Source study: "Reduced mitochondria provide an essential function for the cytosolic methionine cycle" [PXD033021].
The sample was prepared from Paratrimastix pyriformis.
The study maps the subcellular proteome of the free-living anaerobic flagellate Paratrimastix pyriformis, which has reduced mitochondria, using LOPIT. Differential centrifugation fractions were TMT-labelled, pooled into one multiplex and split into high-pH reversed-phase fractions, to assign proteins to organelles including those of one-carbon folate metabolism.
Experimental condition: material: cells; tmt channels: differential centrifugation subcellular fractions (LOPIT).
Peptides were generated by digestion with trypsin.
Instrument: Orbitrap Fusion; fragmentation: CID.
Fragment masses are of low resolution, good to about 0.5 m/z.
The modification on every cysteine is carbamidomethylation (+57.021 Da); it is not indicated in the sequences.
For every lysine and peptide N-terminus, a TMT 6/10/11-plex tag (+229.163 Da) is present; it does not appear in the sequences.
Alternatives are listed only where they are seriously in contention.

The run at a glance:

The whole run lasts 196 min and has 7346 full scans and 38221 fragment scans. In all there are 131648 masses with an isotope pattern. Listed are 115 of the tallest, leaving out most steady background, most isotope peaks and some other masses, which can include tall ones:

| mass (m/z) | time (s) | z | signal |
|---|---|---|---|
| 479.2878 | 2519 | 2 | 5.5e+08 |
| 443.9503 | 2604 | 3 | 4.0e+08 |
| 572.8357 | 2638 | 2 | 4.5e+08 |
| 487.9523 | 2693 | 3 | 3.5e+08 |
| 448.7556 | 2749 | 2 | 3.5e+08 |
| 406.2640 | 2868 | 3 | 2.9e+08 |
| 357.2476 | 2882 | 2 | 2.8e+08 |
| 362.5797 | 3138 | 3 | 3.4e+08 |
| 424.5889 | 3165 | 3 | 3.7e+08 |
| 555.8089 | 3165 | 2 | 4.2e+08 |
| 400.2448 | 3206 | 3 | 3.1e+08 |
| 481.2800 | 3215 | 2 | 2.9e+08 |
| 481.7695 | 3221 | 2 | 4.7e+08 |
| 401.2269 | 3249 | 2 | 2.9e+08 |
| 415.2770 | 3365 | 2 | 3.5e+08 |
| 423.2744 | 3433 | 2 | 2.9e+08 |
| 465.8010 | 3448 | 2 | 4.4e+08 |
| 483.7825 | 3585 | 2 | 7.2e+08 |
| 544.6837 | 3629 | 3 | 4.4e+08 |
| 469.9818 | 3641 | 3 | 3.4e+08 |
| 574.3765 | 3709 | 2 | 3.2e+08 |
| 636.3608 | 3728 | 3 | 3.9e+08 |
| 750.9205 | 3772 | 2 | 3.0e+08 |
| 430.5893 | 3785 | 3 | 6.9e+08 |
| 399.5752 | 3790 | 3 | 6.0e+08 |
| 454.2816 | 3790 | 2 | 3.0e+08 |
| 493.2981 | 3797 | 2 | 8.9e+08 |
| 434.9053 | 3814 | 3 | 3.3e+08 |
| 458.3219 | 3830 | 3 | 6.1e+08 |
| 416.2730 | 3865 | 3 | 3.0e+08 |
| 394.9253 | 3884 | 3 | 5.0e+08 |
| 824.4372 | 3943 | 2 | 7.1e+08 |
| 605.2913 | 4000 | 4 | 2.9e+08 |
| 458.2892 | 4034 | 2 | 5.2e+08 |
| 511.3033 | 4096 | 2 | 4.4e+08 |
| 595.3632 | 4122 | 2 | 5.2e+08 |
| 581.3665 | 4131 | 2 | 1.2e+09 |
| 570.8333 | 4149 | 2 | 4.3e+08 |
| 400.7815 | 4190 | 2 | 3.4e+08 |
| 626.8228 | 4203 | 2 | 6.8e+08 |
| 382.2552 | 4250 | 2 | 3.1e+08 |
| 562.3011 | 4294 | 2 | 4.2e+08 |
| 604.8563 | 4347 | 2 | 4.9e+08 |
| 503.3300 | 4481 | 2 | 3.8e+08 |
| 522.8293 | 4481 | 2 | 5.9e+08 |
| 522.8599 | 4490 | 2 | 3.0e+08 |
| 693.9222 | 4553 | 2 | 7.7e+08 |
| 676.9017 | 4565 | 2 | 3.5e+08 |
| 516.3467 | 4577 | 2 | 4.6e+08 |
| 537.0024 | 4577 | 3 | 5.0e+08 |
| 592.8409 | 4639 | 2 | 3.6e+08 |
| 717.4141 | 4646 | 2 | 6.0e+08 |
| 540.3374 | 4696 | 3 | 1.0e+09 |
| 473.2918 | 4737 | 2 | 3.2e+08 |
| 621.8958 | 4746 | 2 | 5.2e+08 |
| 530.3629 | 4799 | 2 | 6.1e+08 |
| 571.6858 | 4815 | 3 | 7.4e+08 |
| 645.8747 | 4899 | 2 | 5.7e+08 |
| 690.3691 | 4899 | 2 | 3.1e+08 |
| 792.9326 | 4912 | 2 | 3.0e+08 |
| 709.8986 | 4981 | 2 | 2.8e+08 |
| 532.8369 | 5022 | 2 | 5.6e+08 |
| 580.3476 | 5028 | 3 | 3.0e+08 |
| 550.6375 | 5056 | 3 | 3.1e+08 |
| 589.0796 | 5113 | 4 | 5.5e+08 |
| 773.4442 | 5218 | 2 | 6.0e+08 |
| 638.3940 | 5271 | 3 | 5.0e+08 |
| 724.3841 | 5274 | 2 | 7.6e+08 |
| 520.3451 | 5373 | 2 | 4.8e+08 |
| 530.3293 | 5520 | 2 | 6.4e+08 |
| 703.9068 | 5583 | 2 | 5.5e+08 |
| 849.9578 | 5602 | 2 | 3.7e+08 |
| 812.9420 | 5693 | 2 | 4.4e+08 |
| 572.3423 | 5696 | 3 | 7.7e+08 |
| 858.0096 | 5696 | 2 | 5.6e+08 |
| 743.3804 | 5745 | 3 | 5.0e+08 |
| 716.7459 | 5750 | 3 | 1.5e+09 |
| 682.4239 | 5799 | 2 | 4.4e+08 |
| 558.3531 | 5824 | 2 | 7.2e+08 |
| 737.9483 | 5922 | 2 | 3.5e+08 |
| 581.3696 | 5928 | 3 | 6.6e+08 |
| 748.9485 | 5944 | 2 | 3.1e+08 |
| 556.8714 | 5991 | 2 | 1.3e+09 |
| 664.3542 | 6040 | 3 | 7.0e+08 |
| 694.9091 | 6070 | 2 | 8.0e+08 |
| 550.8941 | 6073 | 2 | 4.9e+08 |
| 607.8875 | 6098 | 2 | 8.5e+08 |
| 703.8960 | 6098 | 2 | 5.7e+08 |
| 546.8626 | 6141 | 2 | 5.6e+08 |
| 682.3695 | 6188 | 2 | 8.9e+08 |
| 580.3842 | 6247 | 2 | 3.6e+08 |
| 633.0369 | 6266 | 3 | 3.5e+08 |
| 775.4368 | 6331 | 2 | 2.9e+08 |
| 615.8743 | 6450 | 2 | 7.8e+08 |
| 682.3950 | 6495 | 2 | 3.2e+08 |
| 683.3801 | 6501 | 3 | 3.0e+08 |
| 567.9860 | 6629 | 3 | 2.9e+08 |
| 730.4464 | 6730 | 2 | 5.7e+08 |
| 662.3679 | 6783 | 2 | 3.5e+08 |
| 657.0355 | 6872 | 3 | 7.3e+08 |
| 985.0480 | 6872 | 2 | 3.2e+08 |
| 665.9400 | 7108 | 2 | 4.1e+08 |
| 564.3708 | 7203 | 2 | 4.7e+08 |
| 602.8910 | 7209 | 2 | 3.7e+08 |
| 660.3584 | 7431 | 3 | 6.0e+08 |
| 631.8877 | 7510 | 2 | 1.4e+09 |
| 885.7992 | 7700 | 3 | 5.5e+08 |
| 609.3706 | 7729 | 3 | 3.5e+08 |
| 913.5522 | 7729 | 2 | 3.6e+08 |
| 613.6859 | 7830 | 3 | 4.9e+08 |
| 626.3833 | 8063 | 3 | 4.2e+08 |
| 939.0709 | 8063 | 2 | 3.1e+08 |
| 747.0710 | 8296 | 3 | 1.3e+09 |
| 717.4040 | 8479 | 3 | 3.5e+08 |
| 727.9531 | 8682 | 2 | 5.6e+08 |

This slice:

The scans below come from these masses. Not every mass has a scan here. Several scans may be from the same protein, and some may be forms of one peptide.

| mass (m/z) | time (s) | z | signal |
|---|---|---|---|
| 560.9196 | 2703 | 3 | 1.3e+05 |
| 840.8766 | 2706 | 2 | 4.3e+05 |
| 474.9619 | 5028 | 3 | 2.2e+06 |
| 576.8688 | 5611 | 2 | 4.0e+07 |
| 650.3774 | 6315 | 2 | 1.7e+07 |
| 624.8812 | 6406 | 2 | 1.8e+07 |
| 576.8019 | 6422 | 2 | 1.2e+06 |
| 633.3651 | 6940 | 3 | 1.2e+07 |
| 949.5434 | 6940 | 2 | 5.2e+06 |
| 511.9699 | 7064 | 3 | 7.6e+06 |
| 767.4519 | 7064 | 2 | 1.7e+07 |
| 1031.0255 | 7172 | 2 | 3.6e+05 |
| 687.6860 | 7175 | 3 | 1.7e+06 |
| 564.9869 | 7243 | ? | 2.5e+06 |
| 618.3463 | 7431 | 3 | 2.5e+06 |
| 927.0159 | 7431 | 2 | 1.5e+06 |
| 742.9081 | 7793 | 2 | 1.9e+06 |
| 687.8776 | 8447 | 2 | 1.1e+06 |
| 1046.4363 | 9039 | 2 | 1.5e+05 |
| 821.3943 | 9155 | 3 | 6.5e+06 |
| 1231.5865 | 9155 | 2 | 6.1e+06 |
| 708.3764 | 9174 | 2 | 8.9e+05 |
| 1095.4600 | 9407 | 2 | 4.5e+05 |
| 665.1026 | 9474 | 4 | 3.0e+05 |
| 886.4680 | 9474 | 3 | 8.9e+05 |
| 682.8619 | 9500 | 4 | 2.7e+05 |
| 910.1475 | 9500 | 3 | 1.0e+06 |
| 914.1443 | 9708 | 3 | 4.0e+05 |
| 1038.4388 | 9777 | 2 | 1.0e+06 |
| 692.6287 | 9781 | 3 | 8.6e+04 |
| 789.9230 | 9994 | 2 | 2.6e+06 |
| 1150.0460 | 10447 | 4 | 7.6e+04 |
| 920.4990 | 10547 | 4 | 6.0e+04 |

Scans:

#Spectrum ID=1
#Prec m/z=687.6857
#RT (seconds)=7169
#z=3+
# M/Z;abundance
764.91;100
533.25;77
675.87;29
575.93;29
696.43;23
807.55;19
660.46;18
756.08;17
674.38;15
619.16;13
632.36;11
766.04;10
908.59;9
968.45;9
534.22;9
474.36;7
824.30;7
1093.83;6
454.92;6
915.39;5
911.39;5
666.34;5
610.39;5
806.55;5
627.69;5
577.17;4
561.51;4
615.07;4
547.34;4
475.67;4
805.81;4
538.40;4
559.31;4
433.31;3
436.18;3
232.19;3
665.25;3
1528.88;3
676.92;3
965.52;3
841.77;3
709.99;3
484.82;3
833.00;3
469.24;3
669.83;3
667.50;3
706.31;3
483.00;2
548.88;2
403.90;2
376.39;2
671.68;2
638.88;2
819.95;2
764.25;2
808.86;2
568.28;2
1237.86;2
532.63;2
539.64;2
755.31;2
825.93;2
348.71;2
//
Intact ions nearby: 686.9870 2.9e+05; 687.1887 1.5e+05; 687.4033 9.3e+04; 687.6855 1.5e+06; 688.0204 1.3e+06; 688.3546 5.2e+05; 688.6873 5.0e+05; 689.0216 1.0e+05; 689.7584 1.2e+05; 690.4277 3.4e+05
Matched peaks: [(232.19, "y2 +GR"), (436.18, "y4 +GM[Oxidation]"), (533.25, "y5 +P"), (696.43, "y6 +Y"), (348.71, "y6^2"), (911.39, "y8 +SQ"), (968.45, "y9 +G"), (484.82, "y9^2"), (548.88, "y10^2 +Q"), (561.51, "b3 +LAF"), (660.46, "b4 +V"), (807.55, "b5 +F"), (908.59, "b6 +T"), (965.52, "b7 +G"), (547.34, "b8^2 +Q"), (575.93, "b9^2 +G"), (1528.88, "b12 +SQY"), (764.91, "b12^2"), (568.28, "y11-H2O^2"), (538.40, "b8-H2O^2"), (610.39, "b10-H2O^2"), (674.38, "b11-H2O^2"), (756.08, "b12-H2O^2"), (833.00, "b14-H2O^2"), (534.22, "y5 isotope")]
Candidate peptides: {"LAFVFTGQGSQYPGM[Oxidation]GR": "99%"}
From: Narbonolide/10-deoxymethynolide synthase PikA1 (PAPYR_8948, A0ABQ8U9J5)

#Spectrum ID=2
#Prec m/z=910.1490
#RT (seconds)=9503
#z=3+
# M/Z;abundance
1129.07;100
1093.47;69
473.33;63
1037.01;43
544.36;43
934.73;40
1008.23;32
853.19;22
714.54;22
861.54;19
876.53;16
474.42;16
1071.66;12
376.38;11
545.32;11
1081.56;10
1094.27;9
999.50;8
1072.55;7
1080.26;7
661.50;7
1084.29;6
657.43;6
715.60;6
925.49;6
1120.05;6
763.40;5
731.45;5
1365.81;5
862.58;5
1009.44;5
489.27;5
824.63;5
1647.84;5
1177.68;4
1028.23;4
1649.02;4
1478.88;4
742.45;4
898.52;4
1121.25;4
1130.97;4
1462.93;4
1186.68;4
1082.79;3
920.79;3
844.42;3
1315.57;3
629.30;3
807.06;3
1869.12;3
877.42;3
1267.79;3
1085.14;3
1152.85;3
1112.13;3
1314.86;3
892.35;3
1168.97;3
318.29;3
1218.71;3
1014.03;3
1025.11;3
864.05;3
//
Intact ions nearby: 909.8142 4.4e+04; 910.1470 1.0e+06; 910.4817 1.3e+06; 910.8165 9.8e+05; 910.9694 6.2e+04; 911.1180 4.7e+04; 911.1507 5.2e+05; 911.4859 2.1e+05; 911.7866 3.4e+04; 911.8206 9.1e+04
Matched peaks: [(376.38, "y1 +K"), (473.33, "y2 +P"), (544.36, "y3 +A"), (657.43, "y4 +I"), (714.54, "y5 +G"), (861.54, "y6 +F"), (1081.56, "y8 +GY"), (1267.79, "y10 +DA"), (629.30, "b5"), (742.45, "b6 +L"), (1071.66, "b9 +DDV"), (1186.68, "b10 +D"), (731.45, "b12^2 +QF"), (1647.84, "b14 +DA"), (824.63, "b14^2"), (853.19, "b15^2 +G"), (934.73, "b16^2 +Y"), (1008.23, "b17^2 +F"), (1093.47, "b19^2 +GI"), (925.49, "b16-H2O^2"), (474.42, "y2 isotope"), (545.32, "y3 isotope"), (715.60, "y5 isotope"), (862.58, "y6 isotope"), (1072.55, "b9 isotope"), (1649.02, "b14 isotope")]
Candidate peptides: {"ASAGLLDDVDQFDAGYFGIAPK": "99%"}
From: Narbonolide/10-deoxymethynolide synthase PikA1 (PAPYR_8948, A0ABQ8U9J5)

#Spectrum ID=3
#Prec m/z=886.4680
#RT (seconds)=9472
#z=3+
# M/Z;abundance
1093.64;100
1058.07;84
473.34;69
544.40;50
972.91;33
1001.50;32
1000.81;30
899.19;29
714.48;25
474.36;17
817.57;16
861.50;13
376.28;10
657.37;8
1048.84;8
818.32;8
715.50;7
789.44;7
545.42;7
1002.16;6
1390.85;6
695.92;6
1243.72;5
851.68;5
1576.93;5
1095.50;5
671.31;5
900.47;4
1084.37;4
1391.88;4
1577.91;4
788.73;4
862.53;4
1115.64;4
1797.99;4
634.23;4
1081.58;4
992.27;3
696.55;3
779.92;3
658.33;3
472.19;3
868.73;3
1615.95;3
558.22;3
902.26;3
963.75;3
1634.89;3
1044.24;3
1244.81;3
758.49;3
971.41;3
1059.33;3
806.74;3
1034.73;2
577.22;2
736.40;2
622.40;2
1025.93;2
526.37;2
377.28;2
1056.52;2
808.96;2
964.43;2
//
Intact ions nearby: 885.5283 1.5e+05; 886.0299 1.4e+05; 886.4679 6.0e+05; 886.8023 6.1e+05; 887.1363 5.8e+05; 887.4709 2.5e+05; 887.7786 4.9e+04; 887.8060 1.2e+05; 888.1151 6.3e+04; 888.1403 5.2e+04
Against scan 2, the neutral mass is about 71.04 Da lighter. The peaks in common include that scan's y1, y2, y3, y4, y5, y6 and y8. Moved by the same mass, divided by the ion's charge: scan 2's b6 to 671.31 (b5 here), b10 to 1115.64 (b9 here), b12^2 to 695.92 (b11^2 here), b14 to 1576.93 (b13 here), b15^2 to 817.57 (b14^2 here).
Matched peaks: [(376.28, "y1 +K"), (473.34, "y2 +P"), (544.40, "y3 +A"), (657.37, "y4 +I"), (714.48, "y5 +G"), (861.50, "y6 +F"), (1081.58, "y8 +GY"), (671.31, "b5"), (1115.64, "b9"), (1243.72, "b10 +Q"), (622.40, "b10^2"), (1390.85, "b11 +F"), (695.92, "b11^2"), (1576.93, "b13 +DA"), (817.57, "b14^2 +G"), (899.19, "b15^2 +Y"), (972.91, "b16^2 +F"), (526.37, "y3-H2O"), (779.92, "b13-H2O^2"), (758.49, "a6"), (1000.81, "b17^2 or b8"), (377.28, "y1 isotope"), (474.36, "y2 isotope"), (545.42, "y3 isotope"), (658.33, "y4 isotope"), (715.50, "y5 isotope"), (862.53, "y6 isotope"), (1244.81, "b10 isotope"), (1391.88, "b11 isotope"), (1577.91, "b13 isotope")]
Candidate peptides: {"SAGLLDDVDQFDAGYFGIAPK": "99%"}
From: Narbonolide/10-deoxymethynolide synthase PikA1 (PAPYR_8948, A0ABQ8U9J5)

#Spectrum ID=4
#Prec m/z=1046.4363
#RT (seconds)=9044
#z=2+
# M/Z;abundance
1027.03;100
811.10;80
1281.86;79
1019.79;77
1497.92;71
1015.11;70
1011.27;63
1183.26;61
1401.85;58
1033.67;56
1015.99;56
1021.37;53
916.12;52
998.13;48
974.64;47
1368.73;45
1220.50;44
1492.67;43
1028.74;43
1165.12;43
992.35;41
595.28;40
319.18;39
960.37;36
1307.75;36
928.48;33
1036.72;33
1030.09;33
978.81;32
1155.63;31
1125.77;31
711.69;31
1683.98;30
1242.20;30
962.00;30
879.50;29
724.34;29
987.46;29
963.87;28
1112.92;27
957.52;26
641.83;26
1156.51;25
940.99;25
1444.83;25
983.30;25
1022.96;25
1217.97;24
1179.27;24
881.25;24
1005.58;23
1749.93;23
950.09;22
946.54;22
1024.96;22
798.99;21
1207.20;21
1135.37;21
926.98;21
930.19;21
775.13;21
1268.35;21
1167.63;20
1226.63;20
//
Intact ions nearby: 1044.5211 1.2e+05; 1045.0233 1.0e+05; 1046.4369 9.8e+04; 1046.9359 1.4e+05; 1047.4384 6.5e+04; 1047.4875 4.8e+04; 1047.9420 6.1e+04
Matched peaks: [(595.28, "y5"), (724.34, "y6 +E"), (1492.67, "y13"), (1281.86, "b9"), (1368.73, "b10 +S"), (1497.92, "b11 +E"), (1683.98, "b12 +W")]
Candidate peptides: {"WIASCDDGFSEWDGAM[Oxidation]": "75%", "another sequence or form": "25%"}
From: Narbonolide/10-deoxymethynolide synthase PikA1 (PAPYR_8948, A0ABQ8U9J5), if the peptide is right

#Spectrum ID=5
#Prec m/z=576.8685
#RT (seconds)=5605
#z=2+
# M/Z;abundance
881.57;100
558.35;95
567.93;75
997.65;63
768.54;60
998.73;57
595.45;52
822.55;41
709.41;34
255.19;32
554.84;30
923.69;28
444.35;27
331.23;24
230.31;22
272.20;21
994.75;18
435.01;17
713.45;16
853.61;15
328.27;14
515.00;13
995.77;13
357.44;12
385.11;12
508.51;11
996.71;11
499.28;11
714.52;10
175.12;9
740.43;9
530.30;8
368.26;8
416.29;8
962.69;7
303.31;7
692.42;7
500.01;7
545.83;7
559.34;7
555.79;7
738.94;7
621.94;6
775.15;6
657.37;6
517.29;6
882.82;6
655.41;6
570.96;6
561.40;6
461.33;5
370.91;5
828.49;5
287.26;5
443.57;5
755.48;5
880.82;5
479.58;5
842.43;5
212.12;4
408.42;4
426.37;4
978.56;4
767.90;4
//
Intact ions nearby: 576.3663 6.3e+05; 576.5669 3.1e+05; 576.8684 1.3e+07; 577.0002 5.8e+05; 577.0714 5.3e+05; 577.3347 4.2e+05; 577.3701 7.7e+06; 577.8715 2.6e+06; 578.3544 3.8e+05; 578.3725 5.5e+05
Matched peaks: [(175.12, "y1 +R"), (272.20, "y2 +P"), (595.45, "y5 +PLL"), (709.41, "y6 +N"), (822.55, "y7 +L"), (331.23, "b1 +T"), (444.35, "b2 +L"), (558.35, "b3 +N"), (655.41, "b4 +P"), (768.54, "b5 +L"), (881.57, "b6 +L"), (978.56, "b7 +P"), (255.19, "y2-NH3"), (368.26, "y3-NH3"), (692.42, "y6-NH3"), (426.37, "b2-H2O"), (303.31, "a1"), (416.29, "a2"), (530.30, "a3"), (853.61, "a6"), (567.93, "parent-H2O^2"), (559.34, "b3 isotope")]
Candidate peptides: {"TLNPLLPR": "99%"}
From: Narbonolide/10-deoxymethynolide synthase PikA1 (PAPYR_8948, A0ABQ8U9J5)

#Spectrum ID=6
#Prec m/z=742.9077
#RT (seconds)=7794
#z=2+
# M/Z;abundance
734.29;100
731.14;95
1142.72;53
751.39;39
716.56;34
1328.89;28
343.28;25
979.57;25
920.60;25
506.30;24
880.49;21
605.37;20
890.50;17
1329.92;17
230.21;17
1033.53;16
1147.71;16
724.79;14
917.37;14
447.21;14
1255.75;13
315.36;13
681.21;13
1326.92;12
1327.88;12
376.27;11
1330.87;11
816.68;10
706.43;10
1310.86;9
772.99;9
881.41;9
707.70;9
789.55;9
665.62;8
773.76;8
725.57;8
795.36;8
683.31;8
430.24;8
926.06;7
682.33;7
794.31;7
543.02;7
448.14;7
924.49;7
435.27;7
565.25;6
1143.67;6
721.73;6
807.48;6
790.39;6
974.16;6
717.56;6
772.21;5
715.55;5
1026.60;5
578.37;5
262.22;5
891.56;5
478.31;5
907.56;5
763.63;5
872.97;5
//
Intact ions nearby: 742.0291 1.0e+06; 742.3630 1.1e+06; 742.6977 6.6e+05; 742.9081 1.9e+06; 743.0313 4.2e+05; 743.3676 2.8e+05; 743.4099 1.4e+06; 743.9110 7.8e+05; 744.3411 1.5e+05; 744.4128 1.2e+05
Matched peaks: [(565.25, "y4"), (751.39, "y5 +W"), (376.27, "y5^2"), (880.49, "y6 +E"), (979.57, "y7 +V"), (1142.72, "y8 +Y"), (343.28, "b1 +L"), (506.30, "b2 +Y"), (605.37, "b3 +V"), (920.60, "b5 +EW"), (1033.53, "b6 +L"), (1147.71, "b7 +N"), (1310.86, "b8 +Y"), (435.27, "y3-NH3"), (716.56, "b4-H2O"), (315.36, "a1"), (478.31, "a2"), (706.43, "a4"), (734.29, "parent-H2O^2"), (717.56, "b4-H2O isotope"), (881.41, "y6 isotope"), (1143.67, "y8 isotope")]
Candidate peptides: {"LYVEWLNYR": "99%"}
From: Nucleoside hydrolase (PAPYR_8496, A0ABQ8UEM3)

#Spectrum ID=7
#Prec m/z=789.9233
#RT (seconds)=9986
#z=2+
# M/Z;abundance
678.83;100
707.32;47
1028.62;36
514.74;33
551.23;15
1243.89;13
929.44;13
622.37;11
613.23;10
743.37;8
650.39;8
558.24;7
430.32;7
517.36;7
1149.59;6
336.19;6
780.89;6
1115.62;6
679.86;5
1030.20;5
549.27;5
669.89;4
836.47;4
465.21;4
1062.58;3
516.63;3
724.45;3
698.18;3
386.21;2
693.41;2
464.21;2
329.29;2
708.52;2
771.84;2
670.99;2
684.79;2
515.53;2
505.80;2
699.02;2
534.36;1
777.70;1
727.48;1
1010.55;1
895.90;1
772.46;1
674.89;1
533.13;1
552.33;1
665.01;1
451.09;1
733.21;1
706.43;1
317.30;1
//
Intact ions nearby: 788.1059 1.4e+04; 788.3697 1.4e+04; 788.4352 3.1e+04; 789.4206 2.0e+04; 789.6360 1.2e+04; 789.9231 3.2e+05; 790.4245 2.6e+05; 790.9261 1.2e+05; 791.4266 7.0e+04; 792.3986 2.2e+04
Matched peaks: [(336.19, "y3 +LGF"), (551.23, "y5 +SQ"), (650.39, "y6 +V"), (836.47, "y7 +W"), (1062.58, "y9 +PE"), (1149.59, "y10 +S"), (430.32, "b2 +SI"), (517.36, "b3 +S"), (743.37, "b5 +PE"), (929.44, "b6 +W"), (1028.62, "b7 +V"), (1115.62, "b8 +S"), (780.89, "parent-H2O^2"), (552.33, "y5 isotope")]
Candidate peptides: {"SISPEWVSQLGF": "99%"}
From: Narbonolide/10-deoxymethynolide synthase PikA1 (PAPYR_8948, A0ABQ8U9J5)

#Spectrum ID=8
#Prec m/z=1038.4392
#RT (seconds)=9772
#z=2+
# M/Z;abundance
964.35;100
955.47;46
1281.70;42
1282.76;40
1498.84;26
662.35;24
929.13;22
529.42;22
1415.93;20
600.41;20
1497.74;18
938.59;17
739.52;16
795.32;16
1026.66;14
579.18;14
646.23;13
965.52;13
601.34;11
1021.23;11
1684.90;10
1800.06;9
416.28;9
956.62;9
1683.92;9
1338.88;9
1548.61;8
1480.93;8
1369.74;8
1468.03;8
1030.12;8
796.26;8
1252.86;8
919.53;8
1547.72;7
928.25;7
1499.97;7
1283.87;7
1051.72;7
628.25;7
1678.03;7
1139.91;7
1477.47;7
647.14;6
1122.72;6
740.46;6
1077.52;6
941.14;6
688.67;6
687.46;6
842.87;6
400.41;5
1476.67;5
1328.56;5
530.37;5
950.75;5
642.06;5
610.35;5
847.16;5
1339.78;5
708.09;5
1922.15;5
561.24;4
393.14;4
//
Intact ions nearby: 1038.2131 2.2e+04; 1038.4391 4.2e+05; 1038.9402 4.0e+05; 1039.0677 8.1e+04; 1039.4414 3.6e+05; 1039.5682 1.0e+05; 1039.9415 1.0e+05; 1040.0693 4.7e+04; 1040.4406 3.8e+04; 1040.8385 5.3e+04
Matched peaks: [(393.14, "y4"), (579.18, "y5 +W"), (795.32, "y7 +SE"), (1476.67, "y13"), (1547.72, "y14 +A"), (416.28, "b1 +W"), (529.42, "b2 +I"), (600.41, "b3 +A"), (687.46, "b4 +S"), (1077.52, "b7 +CDD"), (1281.70, "b9 +GF"), (1497.74, "b11 +SE"), (1683.92, "b12 +W"), (561.24, "y5-H2O"), (530.37, "b2 isotope"), (796.26, "y7 isotope"), (1282.76, "b9 isotope"), (1548.61, "y14 isotope"), (1684.90, "b12 isotope")]
Candidate peptides: {"WIASCDDGFSEWDGAM": "99%"}
From: Narbonolide/10-deoxymethynolide synthase PikA1 (PAPYR_8948, A0ABQ8U9J5)

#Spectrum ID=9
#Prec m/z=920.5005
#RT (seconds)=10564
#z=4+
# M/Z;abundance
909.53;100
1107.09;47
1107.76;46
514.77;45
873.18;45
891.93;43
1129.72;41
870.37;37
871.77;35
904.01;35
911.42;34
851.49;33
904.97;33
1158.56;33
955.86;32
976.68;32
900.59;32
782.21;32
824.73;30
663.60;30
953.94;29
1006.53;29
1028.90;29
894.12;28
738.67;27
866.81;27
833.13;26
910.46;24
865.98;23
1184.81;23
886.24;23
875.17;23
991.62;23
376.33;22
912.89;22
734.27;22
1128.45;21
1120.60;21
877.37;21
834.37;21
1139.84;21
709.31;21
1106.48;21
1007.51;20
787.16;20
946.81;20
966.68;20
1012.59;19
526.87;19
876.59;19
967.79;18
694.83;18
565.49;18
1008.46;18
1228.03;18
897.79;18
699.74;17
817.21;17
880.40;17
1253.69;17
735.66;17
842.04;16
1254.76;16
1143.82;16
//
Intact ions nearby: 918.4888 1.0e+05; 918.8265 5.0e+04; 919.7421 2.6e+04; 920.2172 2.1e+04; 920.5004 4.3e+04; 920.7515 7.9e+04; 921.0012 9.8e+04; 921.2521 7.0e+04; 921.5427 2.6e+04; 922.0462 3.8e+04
Matched peaks: [(909.53, "y7"), (1006.53, "y8 +P"), (865.98, "y15^2"), (900.59, "b6"), (1129.72, "b9 +GAT"), (946.81, "b17^2"), (873.18, "b16-H2O^2"), (910.46, "y7 isotope"), (1007.51, "y8 isotope")]
Candidate peptides: {"VM[Oxidation]TPILGATPVAAPVVEGPNAETVLPLLTEM[Oxidation]MR": "50%", "VM[Oxidation]TPILGATPVAAPVVEGPNAETVLPLLTEMM[Oxidation]R": "40%"}
From: Narbonolide/10-deoxymethynolide synthase PikA1 (PAPYR_8948, A0ABQ8U9J5)

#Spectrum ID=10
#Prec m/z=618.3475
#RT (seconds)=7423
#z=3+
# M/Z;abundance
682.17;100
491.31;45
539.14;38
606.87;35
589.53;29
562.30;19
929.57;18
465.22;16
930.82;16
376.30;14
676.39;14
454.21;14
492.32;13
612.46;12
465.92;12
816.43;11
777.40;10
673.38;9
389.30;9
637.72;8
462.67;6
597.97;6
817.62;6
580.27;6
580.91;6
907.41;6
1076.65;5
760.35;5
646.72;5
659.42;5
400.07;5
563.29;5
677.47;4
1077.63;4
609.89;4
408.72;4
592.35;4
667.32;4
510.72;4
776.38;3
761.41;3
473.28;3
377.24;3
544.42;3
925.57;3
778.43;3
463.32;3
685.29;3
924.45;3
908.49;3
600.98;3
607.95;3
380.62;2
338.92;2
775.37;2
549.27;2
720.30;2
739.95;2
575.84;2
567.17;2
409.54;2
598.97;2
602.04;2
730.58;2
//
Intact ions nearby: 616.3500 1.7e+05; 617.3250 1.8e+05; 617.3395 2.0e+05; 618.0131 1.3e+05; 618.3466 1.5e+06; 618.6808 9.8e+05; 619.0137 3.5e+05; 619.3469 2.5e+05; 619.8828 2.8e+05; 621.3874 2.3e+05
Matched peaks: [(376.30, "y1 +K"), (491.31, "y2 +D"), (562.30, "y3 +A"), (676.39, "y4 +N"), (777.40, "y5 +T"), (389.30, "y5^2"), (924.45, "y6 +F"), (462.67, "y6^2"), (816.43, "b6"), (408.72, "b6^2"), (929.57, "b7 +I"), (465.22, "b7^2"), (1076.65, "b8 +F"), (539.14, "b8^2"), (589.53, "b9^2 +T"), (682.17, "b11^2 +NA"), (473.28, "y2-H2O"), (544.42, "y3-H2O"), (760.35, "y5-NH3"), (454.21, "y6-NH3^2 or y6-H2O^2"), (612.46, "parent-H2O^3"), (377.24, "y1 isotope"), (492.32, "y2 isotope"), (563.29, "y3 isotope"), (677.47, "y4 isotope"), (761.41, "y5-NH3 isotope"), (778.43, "y5 isotope"), (817.62, "b6 isotope"), (1077.63, "b8 isotope")]
Candidate peptides: {"PGTISMIFTNADK": "99%"}
From: Narbonolide/10-deoxymethynolide synthase PikA1 (PAPYR_8948, A0ABQ8U9J5)

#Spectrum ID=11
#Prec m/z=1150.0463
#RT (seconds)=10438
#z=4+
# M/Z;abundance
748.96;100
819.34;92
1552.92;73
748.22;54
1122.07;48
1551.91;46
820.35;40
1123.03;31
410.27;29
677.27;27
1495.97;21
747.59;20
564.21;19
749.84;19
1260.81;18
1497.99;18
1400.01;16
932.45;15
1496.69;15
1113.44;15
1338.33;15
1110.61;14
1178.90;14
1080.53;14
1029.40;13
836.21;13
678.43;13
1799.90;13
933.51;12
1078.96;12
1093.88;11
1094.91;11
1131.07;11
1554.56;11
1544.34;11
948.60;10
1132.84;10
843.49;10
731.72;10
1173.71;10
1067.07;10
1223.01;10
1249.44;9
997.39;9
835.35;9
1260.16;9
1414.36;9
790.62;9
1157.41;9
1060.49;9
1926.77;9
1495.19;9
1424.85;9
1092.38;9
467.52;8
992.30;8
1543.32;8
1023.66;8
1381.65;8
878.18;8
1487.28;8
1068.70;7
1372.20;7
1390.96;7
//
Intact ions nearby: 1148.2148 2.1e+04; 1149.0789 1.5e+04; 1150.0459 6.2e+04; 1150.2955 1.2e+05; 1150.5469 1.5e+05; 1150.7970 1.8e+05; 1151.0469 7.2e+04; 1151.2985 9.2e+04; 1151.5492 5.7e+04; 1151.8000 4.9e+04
Matched peaks: [(819.34, "y5"), (410.27, "y5^2"), (932.45, "y6 +L"), (1060.49, "y7 +Q"), (1173.71, "y8 +L"), (1495.97, "y12"), (1122.07, "y19^2"), (1926.77, "b15"), (1495.19, "b25^2"), (1551.91, "b26^2 +L"), (820.35, "y5 isotope")]
Candidate peptides: {"WIASCDDGFSEWDGAMNAIGNM[Oxidation]SVELPPGALQLPGCEK": "45%", "WIASCDDGFSEWDGAM[Oxidation]NAIGNMSVELPPGALQLPGCEK": "10%", "another sequence or form": "45%"}
From: Narbonolide/10-deoxymethynolide synthase PikA1 (PAPYR_8948, A0ABQ8U9J5), if the peptide is right

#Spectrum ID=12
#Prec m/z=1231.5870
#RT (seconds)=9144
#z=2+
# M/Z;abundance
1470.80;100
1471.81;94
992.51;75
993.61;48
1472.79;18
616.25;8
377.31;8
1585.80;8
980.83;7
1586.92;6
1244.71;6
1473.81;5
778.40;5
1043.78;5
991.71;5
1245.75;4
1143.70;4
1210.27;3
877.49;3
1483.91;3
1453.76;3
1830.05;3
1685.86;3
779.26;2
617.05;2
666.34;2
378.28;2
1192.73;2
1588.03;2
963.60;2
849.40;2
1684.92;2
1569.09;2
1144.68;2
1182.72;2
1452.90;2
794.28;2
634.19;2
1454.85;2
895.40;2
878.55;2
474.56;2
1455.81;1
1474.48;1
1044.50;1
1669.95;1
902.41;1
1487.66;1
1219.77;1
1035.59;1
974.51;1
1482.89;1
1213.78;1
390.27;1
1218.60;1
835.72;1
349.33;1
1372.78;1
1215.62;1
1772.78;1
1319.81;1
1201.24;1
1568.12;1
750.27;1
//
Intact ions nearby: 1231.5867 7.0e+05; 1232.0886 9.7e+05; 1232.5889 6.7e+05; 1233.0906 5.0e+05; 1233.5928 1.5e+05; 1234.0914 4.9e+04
Matched peaks: [(390.27, "y4"), (666.34, "y6 +YL"), (1143.70, "y9 +YWQ"), (1244.71, "y10 +T"), (1470.80, "y12 +PE"), (1585.80, "y13 +D"), (1684.92, "y14 +V"), (1043.78, "y18^2"), (377.31, "b1 +F"), (778.40, "b5"), (877.49, "b6 +V"), (992.51, "b7 +D"), (1218.60, "b9 +PE"), (963.60, "y8-NH3"), (1453.76, "y12-NH3"), (616.25, "b3-H2O"), (349.33, "a1"), (849.40, "a6"), (378.28, "b1 isotope"), (617.05, "b3-H2O isotope"), (779.26, "b5 isotope"), (878.55, "b6 isotope"), (993.61, "b7 isotope"), (1144.68, "y9 isotope"), (1245.75, "y10 isotope"), (1454.85, "y12-NH3 isotope"), (1471.81, "y12 isotope"), (1586.92, "y13 isotope")]
Candidate peptides: {"FPCGSVDPETYWQYLASGR": "99%"}
From: Narbonolide/10-deoxymethynolide synthase PikA1 (PAPYR_8948, A0ABQ8U9J5)

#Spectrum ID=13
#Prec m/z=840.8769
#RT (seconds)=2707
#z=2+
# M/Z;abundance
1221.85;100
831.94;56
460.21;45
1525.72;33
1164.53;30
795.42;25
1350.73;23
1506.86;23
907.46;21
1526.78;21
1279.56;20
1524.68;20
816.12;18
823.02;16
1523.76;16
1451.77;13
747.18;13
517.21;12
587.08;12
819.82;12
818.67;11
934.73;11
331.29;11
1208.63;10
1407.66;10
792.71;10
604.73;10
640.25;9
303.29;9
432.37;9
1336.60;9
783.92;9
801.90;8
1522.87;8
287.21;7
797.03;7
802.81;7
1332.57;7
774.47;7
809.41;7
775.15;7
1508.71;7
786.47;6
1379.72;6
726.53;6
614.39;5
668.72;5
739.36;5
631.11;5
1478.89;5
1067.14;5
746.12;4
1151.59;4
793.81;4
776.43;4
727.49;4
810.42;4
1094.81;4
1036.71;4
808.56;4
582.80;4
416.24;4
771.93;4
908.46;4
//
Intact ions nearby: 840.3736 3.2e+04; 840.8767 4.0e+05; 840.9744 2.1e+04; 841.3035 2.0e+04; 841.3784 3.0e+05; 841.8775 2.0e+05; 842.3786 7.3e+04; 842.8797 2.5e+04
Matched peaks: [(747.18, "y8"), (907.46, "y9 +C"), (1164.53, "y11 +PC"), (582.80, "y11^2"), (1221.85, "y12 +G"), (1350.73, "y13 +E"), (331.29, "b1 +T"), (460.21, "b2 +E"), (517.21, "b3 +G"), (614.39, "b4 +P"), (774.47, "b5 +C"), (1151.59, "b8 +CCG"), (1208.63, "b9 +G"), (1279.56, "b10 +A"), (1336.60, "b11 +G"), (1407.66, "b12 +A"), (1506.86, "b13 +V"), (1332.57, "y13-H2O"), (303.29, "a1"), (432.37, "a2"), (1379.72, "a12"), (831.94, "parent-H2O^2"), (908.46, "y9 isotope")]
Candidate peptides: {"TEGPCCCGGAGAVR": "99%"}
From: CDK5 regulatory subunit-associated protein (PAPYR_4026, A0ABQ8UL81)

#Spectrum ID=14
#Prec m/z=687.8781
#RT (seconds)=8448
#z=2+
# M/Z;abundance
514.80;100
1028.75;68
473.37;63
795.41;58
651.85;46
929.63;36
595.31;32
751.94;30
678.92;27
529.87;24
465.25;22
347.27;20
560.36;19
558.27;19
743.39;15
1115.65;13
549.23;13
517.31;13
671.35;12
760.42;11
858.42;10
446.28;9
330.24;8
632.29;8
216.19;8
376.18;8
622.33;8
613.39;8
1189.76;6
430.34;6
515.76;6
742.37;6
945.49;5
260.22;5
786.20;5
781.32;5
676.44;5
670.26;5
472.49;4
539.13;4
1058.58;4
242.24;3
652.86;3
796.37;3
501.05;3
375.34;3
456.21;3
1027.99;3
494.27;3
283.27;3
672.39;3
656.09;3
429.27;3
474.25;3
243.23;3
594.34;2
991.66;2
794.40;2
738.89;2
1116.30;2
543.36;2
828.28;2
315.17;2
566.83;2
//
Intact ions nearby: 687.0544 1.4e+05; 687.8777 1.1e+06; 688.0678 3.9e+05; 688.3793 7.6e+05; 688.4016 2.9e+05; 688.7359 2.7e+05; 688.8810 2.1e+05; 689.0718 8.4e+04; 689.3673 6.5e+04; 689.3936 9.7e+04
Against scan 7, the neutral mass is about 204.09 Da lighter. Shared peaks include scan 7's b2, b3, b5, b6, b7 and b8. Shifted by that mass: scan 7's y5 to 347.27 (y3 here), y6 to 446.28 (y4 here), y7 to 632.29 (y5 here), y9 to 858.42 (y7 here), y10 to 945.49 (y8 here).
Matched peaks: [(260.22, "y2 +QL"), (347.27, "y3 +S"), (446.28, "y4 +V"), (632.29, "y5 +W"), (858.42, "y7 +PE"), (945.49, "y8 +S"), (1058.58, "y9 +I"), (430.34, "b2 +SI"), (517.31, "b3 +S"), (743.39, "b5 +PE"), (929.63, "b6 +W"), (1028.75, "b7 +V"), (1115.65, "b8 +S"), (242.24, "y2-H2O"), (330.24, "y3-NH3"), (429.27, "y4-NH3"), (678.92, "parent-H2O^2")]
Candidate peptides: {"SISPEWVSQL": "99%"}
From: Narbonolide/10-deoxymethynolide synthase PikA1 (PAPYR_8948, A0ABQ8U9J5)

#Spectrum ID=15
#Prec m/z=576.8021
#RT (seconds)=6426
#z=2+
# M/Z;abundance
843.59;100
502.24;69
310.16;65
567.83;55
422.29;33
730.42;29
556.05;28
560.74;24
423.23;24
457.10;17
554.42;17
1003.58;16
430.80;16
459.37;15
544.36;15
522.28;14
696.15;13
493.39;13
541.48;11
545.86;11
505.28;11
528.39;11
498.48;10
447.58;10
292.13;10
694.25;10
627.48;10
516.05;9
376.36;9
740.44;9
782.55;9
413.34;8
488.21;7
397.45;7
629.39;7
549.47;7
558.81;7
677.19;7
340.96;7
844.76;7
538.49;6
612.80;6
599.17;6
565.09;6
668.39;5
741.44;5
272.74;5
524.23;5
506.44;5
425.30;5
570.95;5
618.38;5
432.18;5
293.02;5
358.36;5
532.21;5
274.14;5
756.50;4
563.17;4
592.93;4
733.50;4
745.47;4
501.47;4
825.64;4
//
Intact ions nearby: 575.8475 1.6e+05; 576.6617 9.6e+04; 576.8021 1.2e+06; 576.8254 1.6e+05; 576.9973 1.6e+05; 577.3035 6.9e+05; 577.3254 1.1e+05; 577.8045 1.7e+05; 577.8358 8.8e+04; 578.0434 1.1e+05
Matched peaks: [(310.16, "y2 +CM"), (423.23, "y3 +L"), (524.23, "y4 +T"), (694.25, "y6 +IG"), (358.36, "b1 +Q"), (459.37, "b2 +T"), (629.39, "b4 +IG"), (730.42, "b5 +T"), (843.59, "b6 +L"), (1003.58, "b7 +C"), (292.13, "y2-H2O"), (554.42, "b3-H2O"), (825.64, "b6-H2O"), (544.36, "a3"), (567.83, "parent-H2O^2"), (844.76, "b6 isotope")]
Candidate peptides: {"QTIGTLCM": "99%"}
From: Narbonolide/10-deoxymethynolide synthase PikA1 (PAPYR_8948, A0ABQ8U9J5)

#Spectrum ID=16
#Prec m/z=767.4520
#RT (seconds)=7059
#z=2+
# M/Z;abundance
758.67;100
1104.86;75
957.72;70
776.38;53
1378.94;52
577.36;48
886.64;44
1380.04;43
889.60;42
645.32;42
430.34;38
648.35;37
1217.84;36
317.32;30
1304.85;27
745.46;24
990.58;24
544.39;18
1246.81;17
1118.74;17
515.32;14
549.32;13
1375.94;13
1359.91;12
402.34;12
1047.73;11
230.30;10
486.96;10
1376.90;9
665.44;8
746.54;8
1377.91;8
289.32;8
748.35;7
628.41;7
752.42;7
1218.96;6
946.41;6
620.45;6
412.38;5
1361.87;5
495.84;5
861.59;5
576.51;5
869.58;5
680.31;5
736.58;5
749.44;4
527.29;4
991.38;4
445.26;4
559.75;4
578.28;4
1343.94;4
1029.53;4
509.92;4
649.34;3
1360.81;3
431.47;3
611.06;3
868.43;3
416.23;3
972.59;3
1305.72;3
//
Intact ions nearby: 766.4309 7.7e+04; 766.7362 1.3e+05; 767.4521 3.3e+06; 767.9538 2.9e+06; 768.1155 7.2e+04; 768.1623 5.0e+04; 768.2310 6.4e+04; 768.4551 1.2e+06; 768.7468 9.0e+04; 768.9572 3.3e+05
Matched peaks: [(416.23, "y3 +QLR"), (544.39, "y5 +GA"), (645.32, "y6 +T"), (886.64, "y8 +QI"), (957.72, "y9 +A"), (1104.86, "y10 +F"), (1217.84, "y11 +L"), (317.32, "b1 +S"), (430.34, "b2 +L"), (577.36, "b3 +F"), (648.35, "b4 +A"), (776.38, "b5 +Q"), (889.60, "b6 +I"), (990.58, "b7 +T"), (1047.73, "b8 +G"), (1118.74, "b9 +A"), (1246.81, "b10 +Q"), (1359.91, "b11 +L"), (628.41, "y6-NH3"), (869.58, "y8-NH3"), (412.38, "b2-H2O"), (972.59, "b7-H2O"), (289.32, "a1"), (402.34, "a2"), (549.32, "a3"), (620.45, "a4"), (861.59, "a6"), (431.47, "b2 isotope"), (578.28, "b3 isotope"), (649.34, "b4 isotope"), (991.38, "b7 isotope"), (1218.96, "y11 isotope"), (1360.81, "b11 isotope")]
Candidate peptides: {"SLFAQITGAQLR": "99%"}
From: Narbonolide/10-deoxymethynolide synthase PikA1 (PAPYR_8948, A0ABQ8U9J5)

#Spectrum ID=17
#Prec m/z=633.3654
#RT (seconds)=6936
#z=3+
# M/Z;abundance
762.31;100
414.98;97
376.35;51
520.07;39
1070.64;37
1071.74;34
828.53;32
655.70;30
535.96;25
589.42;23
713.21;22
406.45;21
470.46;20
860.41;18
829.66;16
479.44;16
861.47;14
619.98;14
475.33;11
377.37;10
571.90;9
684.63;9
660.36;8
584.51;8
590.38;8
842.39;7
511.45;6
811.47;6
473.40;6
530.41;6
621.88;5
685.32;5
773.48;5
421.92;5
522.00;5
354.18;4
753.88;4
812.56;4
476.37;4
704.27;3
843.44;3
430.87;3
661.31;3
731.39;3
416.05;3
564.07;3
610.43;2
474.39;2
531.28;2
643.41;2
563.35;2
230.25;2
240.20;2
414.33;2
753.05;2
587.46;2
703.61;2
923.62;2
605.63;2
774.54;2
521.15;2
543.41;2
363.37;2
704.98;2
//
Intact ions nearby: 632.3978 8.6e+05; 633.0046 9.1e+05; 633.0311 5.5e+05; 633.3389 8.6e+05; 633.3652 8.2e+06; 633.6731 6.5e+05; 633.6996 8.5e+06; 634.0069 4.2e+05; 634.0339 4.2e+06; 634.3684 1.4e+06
Matched peaks: [(376.35, "y1 +K"), (475.33, "y2 +V"), (589.42, "y3 +N"), (660.36, "y4 +A"), (731.39, "y5 +A"), (828.53, "y6 +P"), (414.98, "y6^2"), (520.07, "y8^2 +PL"), (563.35, "y9^2 +S"), (587.46, "b3 +EVE"), (773.48, "b4 +W"), (860.41, "b5 +S"), (479.44, "b6^2 +P"), (1070.64, "b7 +L"), (535.96, "b7^2"), (584.51, "b8^2 +P"), (619.98, "b9^2 +A"), (655.70, "b10^2 +A"), (762.31, "b12^2 +NV"), (643.41, "y4-NH3"), (811.47, "y6-NH3"), (406.45, "y6-NH3^2"), (842.39, "b5-H2O"), (470.46, "b6-H2O^2"), (753.05, "b12-H2O^2"), (377.37, "y1 isotope"), (476.37, "y2 isotope"), (590.38, "y3 isotope"), (661.31, "y4 isotope"), (774.54, "b4 isotope"), (812.56, "y6-NH3 isotope"), (829.66, "y6 isotope"), (843.44, "b5-H2O isotope")]
Candidate peptides: {"EVEWSPLPAANVK": "99%"}
From: Narbonolide/10-deoxymethynolide synthase PikA1 (PAPYR_8948, A0ABQ8U9J5)

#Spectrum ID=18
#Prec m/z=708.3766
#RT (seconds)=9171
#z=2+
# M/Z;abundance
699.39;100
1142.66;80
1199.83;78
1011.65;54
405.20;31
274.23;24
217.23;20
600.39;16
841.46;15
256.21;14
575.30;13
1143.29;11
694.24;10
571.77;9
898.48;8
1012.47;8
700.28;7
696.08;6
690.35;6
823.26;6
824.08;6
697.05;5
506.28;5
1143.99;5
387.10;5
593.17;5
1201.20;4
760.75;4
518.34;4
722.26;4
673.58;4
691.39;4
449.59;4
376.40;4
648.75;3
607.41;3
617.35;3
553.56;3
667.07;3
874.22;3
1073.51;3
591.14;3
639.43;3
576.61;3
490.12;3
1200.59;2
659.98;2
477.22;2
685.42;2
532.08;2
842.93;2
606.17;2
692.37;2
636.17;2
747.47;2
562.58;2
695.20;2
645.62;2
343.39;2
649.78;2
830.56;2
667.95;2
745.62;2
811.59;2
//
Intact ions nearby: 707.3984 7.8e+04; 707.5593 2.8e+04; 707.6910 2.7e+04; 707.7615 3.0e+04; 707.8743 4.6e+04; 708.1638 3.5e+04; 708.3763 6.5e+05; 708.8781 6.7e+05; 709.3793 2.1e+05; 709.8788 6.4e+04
Matched peaks: [(217.23, "y2 +PT"), (274.23, "y3 +G"), (405.20, "y4 +M"), (518.34, "y5 +L"), (722.26, "y7 +FG"), (1073.51, "y10 +SYT"), (343.39, "b1 +I"), (694.24, "b4 +SYT"), (841.46, "b5 +F"), (898.48, "b6 +G"), (1011.65, "b7 +L"), (1142.66, "b8 +M"), (1199.83, "b9 +G"), (256.21, "y3-H2O"), (387.10, "y4-H2O"), (575.30, "y6 or b3-H2O"), (699.39, "parent-H2O^2"), (695.20, "b4 isotope"), (1012.47, "b7 isotope")]
Candidate peptides: {"ISYTFGLMGPT": "99%"}
From: Narbonolide/10-deoxymethynolide synthase PikA1 (PAPYR_8948, A0ABQ8U9J5)

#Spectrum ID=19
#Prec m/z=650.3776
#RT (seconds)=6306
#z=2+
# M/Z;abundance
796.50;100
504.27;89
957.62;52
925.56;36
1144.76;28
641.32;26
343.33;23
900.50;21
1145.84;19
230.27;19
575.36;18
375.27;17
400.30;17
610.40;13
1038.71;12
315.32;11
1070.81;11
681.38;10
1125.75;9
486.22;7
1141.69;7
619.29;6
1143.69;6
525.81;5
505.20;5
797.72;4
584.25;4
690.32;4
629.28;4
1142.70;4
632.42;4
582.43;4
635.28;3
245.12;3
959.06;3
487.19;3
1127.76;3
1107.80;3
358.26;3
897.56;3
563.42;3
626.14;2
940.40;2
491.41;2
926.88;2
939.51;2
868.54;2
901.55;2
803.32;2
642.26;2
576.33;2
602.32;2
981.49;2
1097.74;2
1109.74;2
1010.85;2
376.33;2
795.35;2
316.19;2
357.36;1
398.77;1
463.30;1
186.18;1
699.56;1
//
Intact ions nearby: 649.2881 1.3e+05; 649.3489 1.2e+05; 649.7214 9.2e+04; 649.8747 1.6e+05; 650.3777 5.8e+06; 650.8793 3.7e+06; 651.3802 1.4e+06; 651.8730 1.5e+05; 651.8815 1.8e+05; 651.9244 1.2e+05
Matched peaks: [(375.27, "y3 +LSR"), (504.27, "y4 +E"), (619.29, "y5 +D"), (690.32, "y6 +A"), (900.50, "y8 +PL"), (957.62, "y9 +G"), (343.33, "b1 +L"), (400.30, "b2 +G"), (610.40, "b4 +PL"), (681.38, "b5 +A"), (796.50, "b6 +D"), (925.56, "b7 +E"), (1038.71, "b8 +L"), (1125.75, "b9 +S"), (245.12, "y2-NH3"), (358.26, "y3-NH3"), (486.22, "y4-H2O"), (1107.80, "b9-H2O"), (315.32, "a1"), (582.43, "a4"), (897.56, "a7"), (641.32, "parent-H2O^2"), (376.33, "y3 isotope"), (505.20, "y4 isotope"), (901.55, "y8 isotope")]
Candidate peptides: {"LGPLADELSR": "99%"}
From: Narbonolide/10-deoxymethynolide synthase PikA1 (PAPYR_8948, A0ABQ8U9J5)

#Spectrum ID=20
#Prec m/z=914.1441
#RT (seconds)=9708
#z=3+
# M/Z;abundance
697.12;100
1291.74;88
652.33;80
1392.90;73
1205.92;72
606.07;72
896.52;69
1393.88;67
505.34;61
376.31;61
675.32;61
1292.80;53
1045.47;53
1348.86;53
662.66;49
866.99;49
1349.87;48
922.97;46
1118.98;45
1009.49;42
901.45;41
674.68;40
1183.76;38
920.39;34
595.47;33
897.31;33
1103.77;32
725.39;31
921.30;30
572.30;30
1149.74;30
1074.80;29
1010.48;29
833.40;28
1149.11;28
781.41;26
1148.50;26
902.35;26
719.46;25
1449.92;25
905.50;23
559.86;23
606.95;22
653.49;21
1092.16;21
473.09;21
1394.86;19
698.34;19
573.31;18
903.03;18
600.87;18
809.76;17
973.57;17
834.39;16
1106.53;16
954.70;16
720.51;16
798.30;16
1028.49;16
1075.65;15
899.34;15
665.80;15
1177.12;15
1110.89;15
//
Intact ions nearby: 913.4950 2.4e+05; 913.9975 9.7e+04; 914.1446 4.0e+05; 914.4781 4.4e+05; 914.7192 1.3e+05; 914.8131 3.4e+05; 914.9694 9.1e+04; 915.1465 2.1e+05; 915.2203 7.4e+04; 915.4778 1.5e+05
Matched peaks: [(376.31, "y1 +K"), (505.34, "y2 +E"), (652.33, "y3 +F"), (781.41, "y4 +E"), (896.52, "y5 +D"), (1009.49, "y6 +L"), (1348.86, "y9 +PEL"), (1449.92, "y10 +T"), (725.39, "y10^2"), (1177.12, "y18^2"), (572.30, "b4"), (719.46, "b5 +F"), (1291.74, "b10"), (1392.90, "b11 +T"), (697.12, "b11^2"), (809.76, "b13^2 +PE"), (922.97, "b15^2 +LL"), (1045.47, "b17^2 +DE"), (1118.98, "b18^2 +F"), (653.49, "y3 isotope"), (1010.48, "y6 isotope"), (1292.80, "b10 isotope"), (1349.87, "y9 isotope"), (1393.88, "b11 isotope")]
Candidate peptides: {"GTLAFN[Deamidated]SPCITPELLDEFEK": "75%", "another sequence or form": "25%"}
From: Narbonolide/10-deoxymethynolide synthase PikA1 (PAPYR_8948, A0ABQ8U9J5), if the peptide is right

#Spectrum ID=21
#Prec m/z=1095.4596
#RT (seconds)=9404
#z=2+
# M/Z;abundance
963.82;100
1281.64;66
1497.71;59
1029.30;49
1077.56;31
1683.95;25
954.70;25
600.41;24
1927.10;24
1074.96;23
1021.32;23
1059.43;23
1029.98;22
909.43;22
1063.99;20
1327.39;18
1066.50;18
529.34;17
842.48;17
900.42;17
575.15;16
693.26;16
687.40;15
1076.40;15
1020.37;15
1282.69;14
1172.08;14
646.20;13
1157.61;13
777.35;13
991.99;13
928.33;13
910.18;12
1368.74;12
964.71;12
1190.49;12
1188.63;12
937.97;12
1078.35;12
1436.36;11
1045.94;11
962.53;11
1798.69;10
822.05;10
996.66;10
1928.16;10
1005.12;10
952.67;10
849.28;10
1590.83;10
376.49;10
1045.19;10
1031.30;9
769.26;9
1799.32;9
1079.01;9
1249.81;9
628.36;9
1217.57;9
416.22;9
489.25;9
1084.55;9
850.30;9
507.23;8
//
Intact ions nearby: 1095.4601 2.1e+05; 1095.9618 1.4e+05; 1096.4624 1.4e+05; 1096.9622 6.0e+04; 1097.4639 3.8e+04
Against scan 8, this peptide measures about 114.04 Da heavier. Recurring here: scan 8's b1, b2, b3, b4, b7, b9 and b11. Shifted by that mass: that scan's y4 to 507.23 (y5 here), y5 to 693.26 (y6 here), y7 to 909.43 (y8 here).
Matched peaks: [(507.23, "y5"), (693.26, "y6 +W"), (909.43, "y8 +SE"), (416.22, "b1 +W"), (529.34, "b2 +I"), (600.41, "b3 +A"), (687.40, "b4 +S"), (962.53, "b6 +CD"), (1077.56, "b7 +D"), (1281.64, "b9 +GF"), (1368.74, "b10 +S"), (1497.71, "b11 +E"), (1798.69, "b13 +WD"), (489.25, "y5-H2O"), (1282.69, "b9 isotope")]
Candidate peptides: {"WIASCDDGFSEWDGAMN": "99%"}
From: Narbonolide/10-deoxymethynolide synthase PikA1 (PAPYR_8948, A0ABQ8U9J5)

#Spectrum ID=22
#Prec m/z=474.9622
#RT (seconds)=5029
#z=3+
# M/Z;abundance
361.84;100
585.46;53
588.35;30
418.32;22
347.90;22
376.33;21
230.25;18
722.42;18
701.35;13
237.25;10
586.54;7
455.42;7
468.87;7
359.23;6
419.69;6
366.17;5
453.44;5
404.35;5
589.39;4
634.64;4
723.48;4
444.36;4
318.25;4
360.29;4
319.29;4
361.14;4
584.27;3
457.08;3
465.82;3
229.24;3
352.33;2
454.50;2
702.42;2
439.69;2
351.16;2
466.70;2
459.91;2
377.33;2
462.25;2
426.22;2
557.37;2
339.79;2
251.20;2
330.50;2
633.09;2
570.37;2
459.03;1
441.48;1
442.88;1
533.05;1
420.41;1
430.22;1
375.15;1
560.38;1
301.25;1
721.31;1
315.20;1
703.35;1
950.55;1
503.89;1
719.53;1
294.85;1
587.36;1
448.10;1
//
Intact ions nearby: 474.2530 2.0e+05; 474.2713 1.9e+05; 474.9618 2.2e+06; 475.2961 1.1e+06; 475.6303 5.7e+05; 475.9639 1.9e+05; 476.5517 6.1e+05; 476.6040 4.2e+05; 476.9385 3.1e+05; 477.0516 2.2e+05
Matched peaks: [(376.33, "y1 +K"), (237.25, "y2^2 +P"), (588.35, "y3 +D"), (701.35, "y4 +I"), (351.16, "y4^2"), (419.69, "y5^2 +H"), (585.46, "b3 +ELL"), (722.42, "b4 +H"), (361.84, "b4^2"), (418.32, "b5^2 +I"), (444.36, "a2"), (377.33, "y1 isotope"), (586.54, "b3 isotope"), (589.39, "y3 isotope"), (702.42, "y4 isotope"), (723.48, "b4 isotope")]
Candidate peptides: {"ELLHIDPK": "99%"}
From: Narbonolide/10-deoxymethynolide synthase PikA1 (PAPYR_8948, A0ABQ8U9J5)

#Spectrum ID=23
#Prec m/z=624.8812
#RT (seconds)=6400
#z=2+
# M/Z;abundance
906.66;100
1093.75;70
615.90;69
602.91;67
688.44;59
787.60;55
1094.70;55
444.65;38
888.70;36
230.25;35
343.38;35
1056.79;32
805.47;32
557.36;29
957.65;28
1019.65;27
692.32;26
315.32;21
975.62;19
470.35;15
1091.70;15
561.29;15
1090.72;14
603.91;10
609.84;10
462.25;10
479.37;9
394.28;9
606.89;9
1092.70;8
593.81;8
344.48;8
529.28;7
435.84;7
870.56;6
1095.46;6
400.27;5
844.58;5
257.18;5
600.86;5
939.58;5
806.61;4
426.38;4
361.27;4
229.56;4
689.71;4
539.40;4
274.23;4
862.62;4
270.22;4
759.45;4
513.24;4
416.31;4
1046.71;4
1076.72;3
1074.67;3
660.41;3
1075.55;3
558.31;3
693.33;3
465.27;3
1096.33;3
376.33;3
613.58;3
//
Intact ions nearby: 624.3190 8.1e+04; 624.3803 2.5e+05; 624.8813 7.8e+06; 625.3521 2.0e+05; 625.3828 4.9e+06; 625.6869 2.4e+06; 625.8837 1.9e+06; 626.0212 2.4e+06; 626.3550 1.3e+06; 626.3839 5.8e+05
Matched peaks: [(274.23, "y2 +VR"), (361.27, "y3 +S"), (462.25, "y4 +T"), (561.29, "y5 +V"), (692.32, "y6 +M"), (805.47, "y7 +L"), (906.66, "y8 +T"), (343.38, "b1 +L"), (557.36, "b3 +TL"), (688.44, "b4 +M"), (787.60, "b5 +V"), (888.70, "b6 +T"), (975.62, "b7 +S"), (1074.67, "b8 +V"), (257.18, "y2-NH3"), (394.28, "y7-H2O^2"), (426.38, "b2-H2O"), (539.40, "b3-H2O"), (870.56, "b6-H2O"), (957.65, "b7-H2O"), (315.32, "a1"), (416.31, "a2"), (1046.71, "a8"), (615.90, "parent-H2O^2"), (558.31, "b3 isotope"), (693.33, "y6 isotope"), (806.61, "y7 isotope")]
Candidate peptides: {"LTLMVTSVR": "99%"}
From: Narbonolide/10-deoxymethynolide synthase PikA1 (PAPYR_8948, A0ABQ8U9J5)

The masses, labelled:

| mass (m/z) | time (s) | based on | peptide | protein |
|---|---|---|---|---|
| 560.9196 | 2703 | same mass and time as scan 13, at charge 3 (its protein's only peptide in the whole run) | TEGPCCCGGAGAVR | CDK5 regulatory subunit-associated protein (A0ABQ8UL81) (rests on one peptide) |
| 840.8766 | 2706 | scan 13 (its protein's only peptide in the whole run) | TEGPCCCGGAGAVR | CDK5 regulatory subunit-associated protein (A0ABQ8UL81) (rests on one peptide) |
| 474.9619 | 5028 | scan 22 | ELLHIDPK | Narbonolide/10-deoxymethynolide synthase PikA1 (A0ABQ8U9J5) |
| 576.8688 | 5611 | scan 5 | TLNPLLPR | Narbonolide/10-deoxymethynolide synthase PikA1 (A0ABQ8U9J5) |
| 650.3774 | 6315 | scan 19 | LGPLADELSR | Narbonolide/10-deoxymethynolide synthase PikA1 (A0ABQ8U9J5) |
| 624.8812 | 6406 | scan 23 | LTLMVTSVR | Narbonolide/10-deoxymethynolide synthase PikA1 (A0ABQ8U9J5) |
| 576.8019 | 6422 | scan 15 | QTIGTLCM | Narbonolide/10-deoxymethynolide synthase PikA1 (A0ABQ8U9J5) |
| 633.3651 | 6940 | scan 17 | EVEWSPLPAANVK | Narbonolide/10-deoxymethynolide synthase PikA1 (A0ABQ8U9J5) |
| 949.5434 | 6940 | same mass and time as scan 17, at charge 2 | EVEWSPLPAANVK | Narbonolide/10-deoxymethynolide synthase PikA1 (A0ABQ8U9J5) |
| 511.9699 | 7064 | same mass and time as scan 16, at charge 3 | SLFAQITGAQLR | Narbonolide/10-deoxymethynolide synthase PikA1 (A0ABQ8U9J5) |
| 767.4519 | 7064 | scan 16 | SLFAQITGAQLR | Narbonolide/10-deoxymethynolide synthase PikA1 (A0ABQ8U9J5) |
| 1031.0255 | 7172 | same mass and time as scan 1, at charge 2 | LAFVFTGQGSQYPGM[Oxidation]GR | Narbonolide/10-deoxymethynolide synthase PikA1 (A0ABQ8U9J5) |
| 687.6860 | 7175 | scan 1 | LAFVFTGQGSQYPGM[Oxidation]GR | Narbonolide/10-deoxymethynolide synthase PikA1 (A0ABQ8U9J5) |
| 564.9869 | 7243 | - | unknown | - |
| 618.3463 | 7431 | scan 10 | PGTISMIFTNADK | Narbonolide/10-deoxymethynolide synthase PikA1 (A0ABQ8U9J5) |
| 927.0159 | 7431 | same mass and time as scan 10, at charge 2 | PGTISMIFTNADK | Narbonolide/10-deoxymethynolide synthase PikA1 (A0ABQ8U9J5) |
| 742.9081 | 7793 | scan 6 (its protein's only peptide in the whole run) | LYVEWLNYR | Nucleoside hydrolase (A0ABQ8UEM3) (rests on one peptide) |
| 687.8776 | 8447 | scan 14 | SISPEWVSQL | Narbonolide/10-deoxymethynolide synthase PikA1 (A0ABQ8U9J5) |
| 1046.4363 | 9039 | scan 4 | WIASCDDGFSEWDGAM[Oxidation] (uncertain) | Narbonolide/10-deoxymethynolide synthase PikA1 (A0ABQ8U9J5), if the peptide is right |
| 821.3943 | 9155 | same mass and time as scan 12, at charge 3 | FPCGSVDPETYWQYLASGR | Narbonolide/10-deoxymethynolide synthase PikA1 (A0ABQ8U9J5) |
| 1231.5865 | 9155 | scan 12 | FPCGSVDPETYWQYLASGR | Narbonolide/10-deoxymethynolide synthase PikA1 (A0ABQ8U9J5) |
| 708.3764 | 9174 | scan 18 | ISYTFGLMGPT | Narbonolide/10-deoxymethynolide synthase PikA1 (A0ABQ8U9J5) |
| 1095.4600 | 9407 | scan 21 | WIASCDDGFSEWDGAMN | Narbonolide/10-deoxymethynolide synthase PikA1 (A0ABQ8U9J5) |
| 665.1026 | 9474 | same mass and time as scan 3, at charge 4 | SAGLLDDVDQFDAGYFGIAPK | Narbonolide/10-deoxymethynolide synthase PikA1 (A0ABQ8U9J5) |
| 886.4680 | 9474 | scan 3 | SAGLLDDVDQFDAGYFGIAPK | Narbonolide/10-deoxymethynolide synthase PikA1 (A0ABQ8U9J5) |
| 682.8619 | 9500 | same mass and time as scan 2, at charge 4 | ASAGLLDDVDQFDAGYFGIAPK | Narbonolide/10-deoxymethynolide synthase PikA1 (A0ABQ8U9J5) |
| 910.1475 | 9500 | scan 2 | ASAGLLDDVDQFDAGYFGIAPK | Narbonolide/10-deoxymethynolide synthase PikA1 (A0ABQ8U9J5) |
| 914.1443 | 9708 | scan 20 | GTLAFN[Deamidated]SPCITPELLDEFEK (uncertain) | Narbonolide/10-deoxymethynolide synthase PikA1 (A0ABQ8U9J5), if the peptide is right |
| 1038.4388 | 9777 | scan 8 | WIASCDDGFSEWDGAM | Narbonolide/10-deoxymethynolide synthase PikA1 (A0ABQ8U9J5) |
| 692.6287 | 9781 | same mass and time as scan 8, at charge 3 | WIASCDDGFSEWDGAM | Narbonolide/10-deoxymethynolide synthase PikA1 (A0ABQ8U9J5) |
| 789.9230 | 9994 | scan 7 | SISPEWVSQLGF | Narbonolide/10-deoxymethynolide synthase PikA1 (A0ABQ8U9J5) |
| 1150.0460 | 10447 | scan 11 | WIASCDDGFSEWDGAMNAIGNM[Oxidation]SVELPPGALQLPGCEK (only a guess) | Narbonolide/10-deoxymethynolide synthase PikA1 (A0ABQ8U9J5), if the peptide is right |
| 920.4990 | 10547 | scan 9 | VM[Oxidation]TPILGATPVAAPVVEGPNAETVLPLLTEM[Oxidation]MR (site uncertain) | Narbonolide/10-deoxymethynolide synthase PikA1 (A0ABQ8U9J5) |

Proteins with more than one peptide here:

- Scans 1, 2, 3, 5, 7, 8, 9, 10, 12, 14, 15, 16, 17, 18, 19, 21, 22 and 23: 18 peptides of Narbonolide/10-deoxymethynolide synthase PikA1 (PAPYR_8948, A0ABQ8U9J5). These scans cover residues 74-85, 130-141, 374-382, 560-572, 728-744, 775-817, 914-921, 1010-1028, 1058-1079, 1154-1164, 1205-1212, 1375-1382, 1529-1545 and 1753-1765 of its 17079 residues. Scans 4, 11 and 20 may belong here too.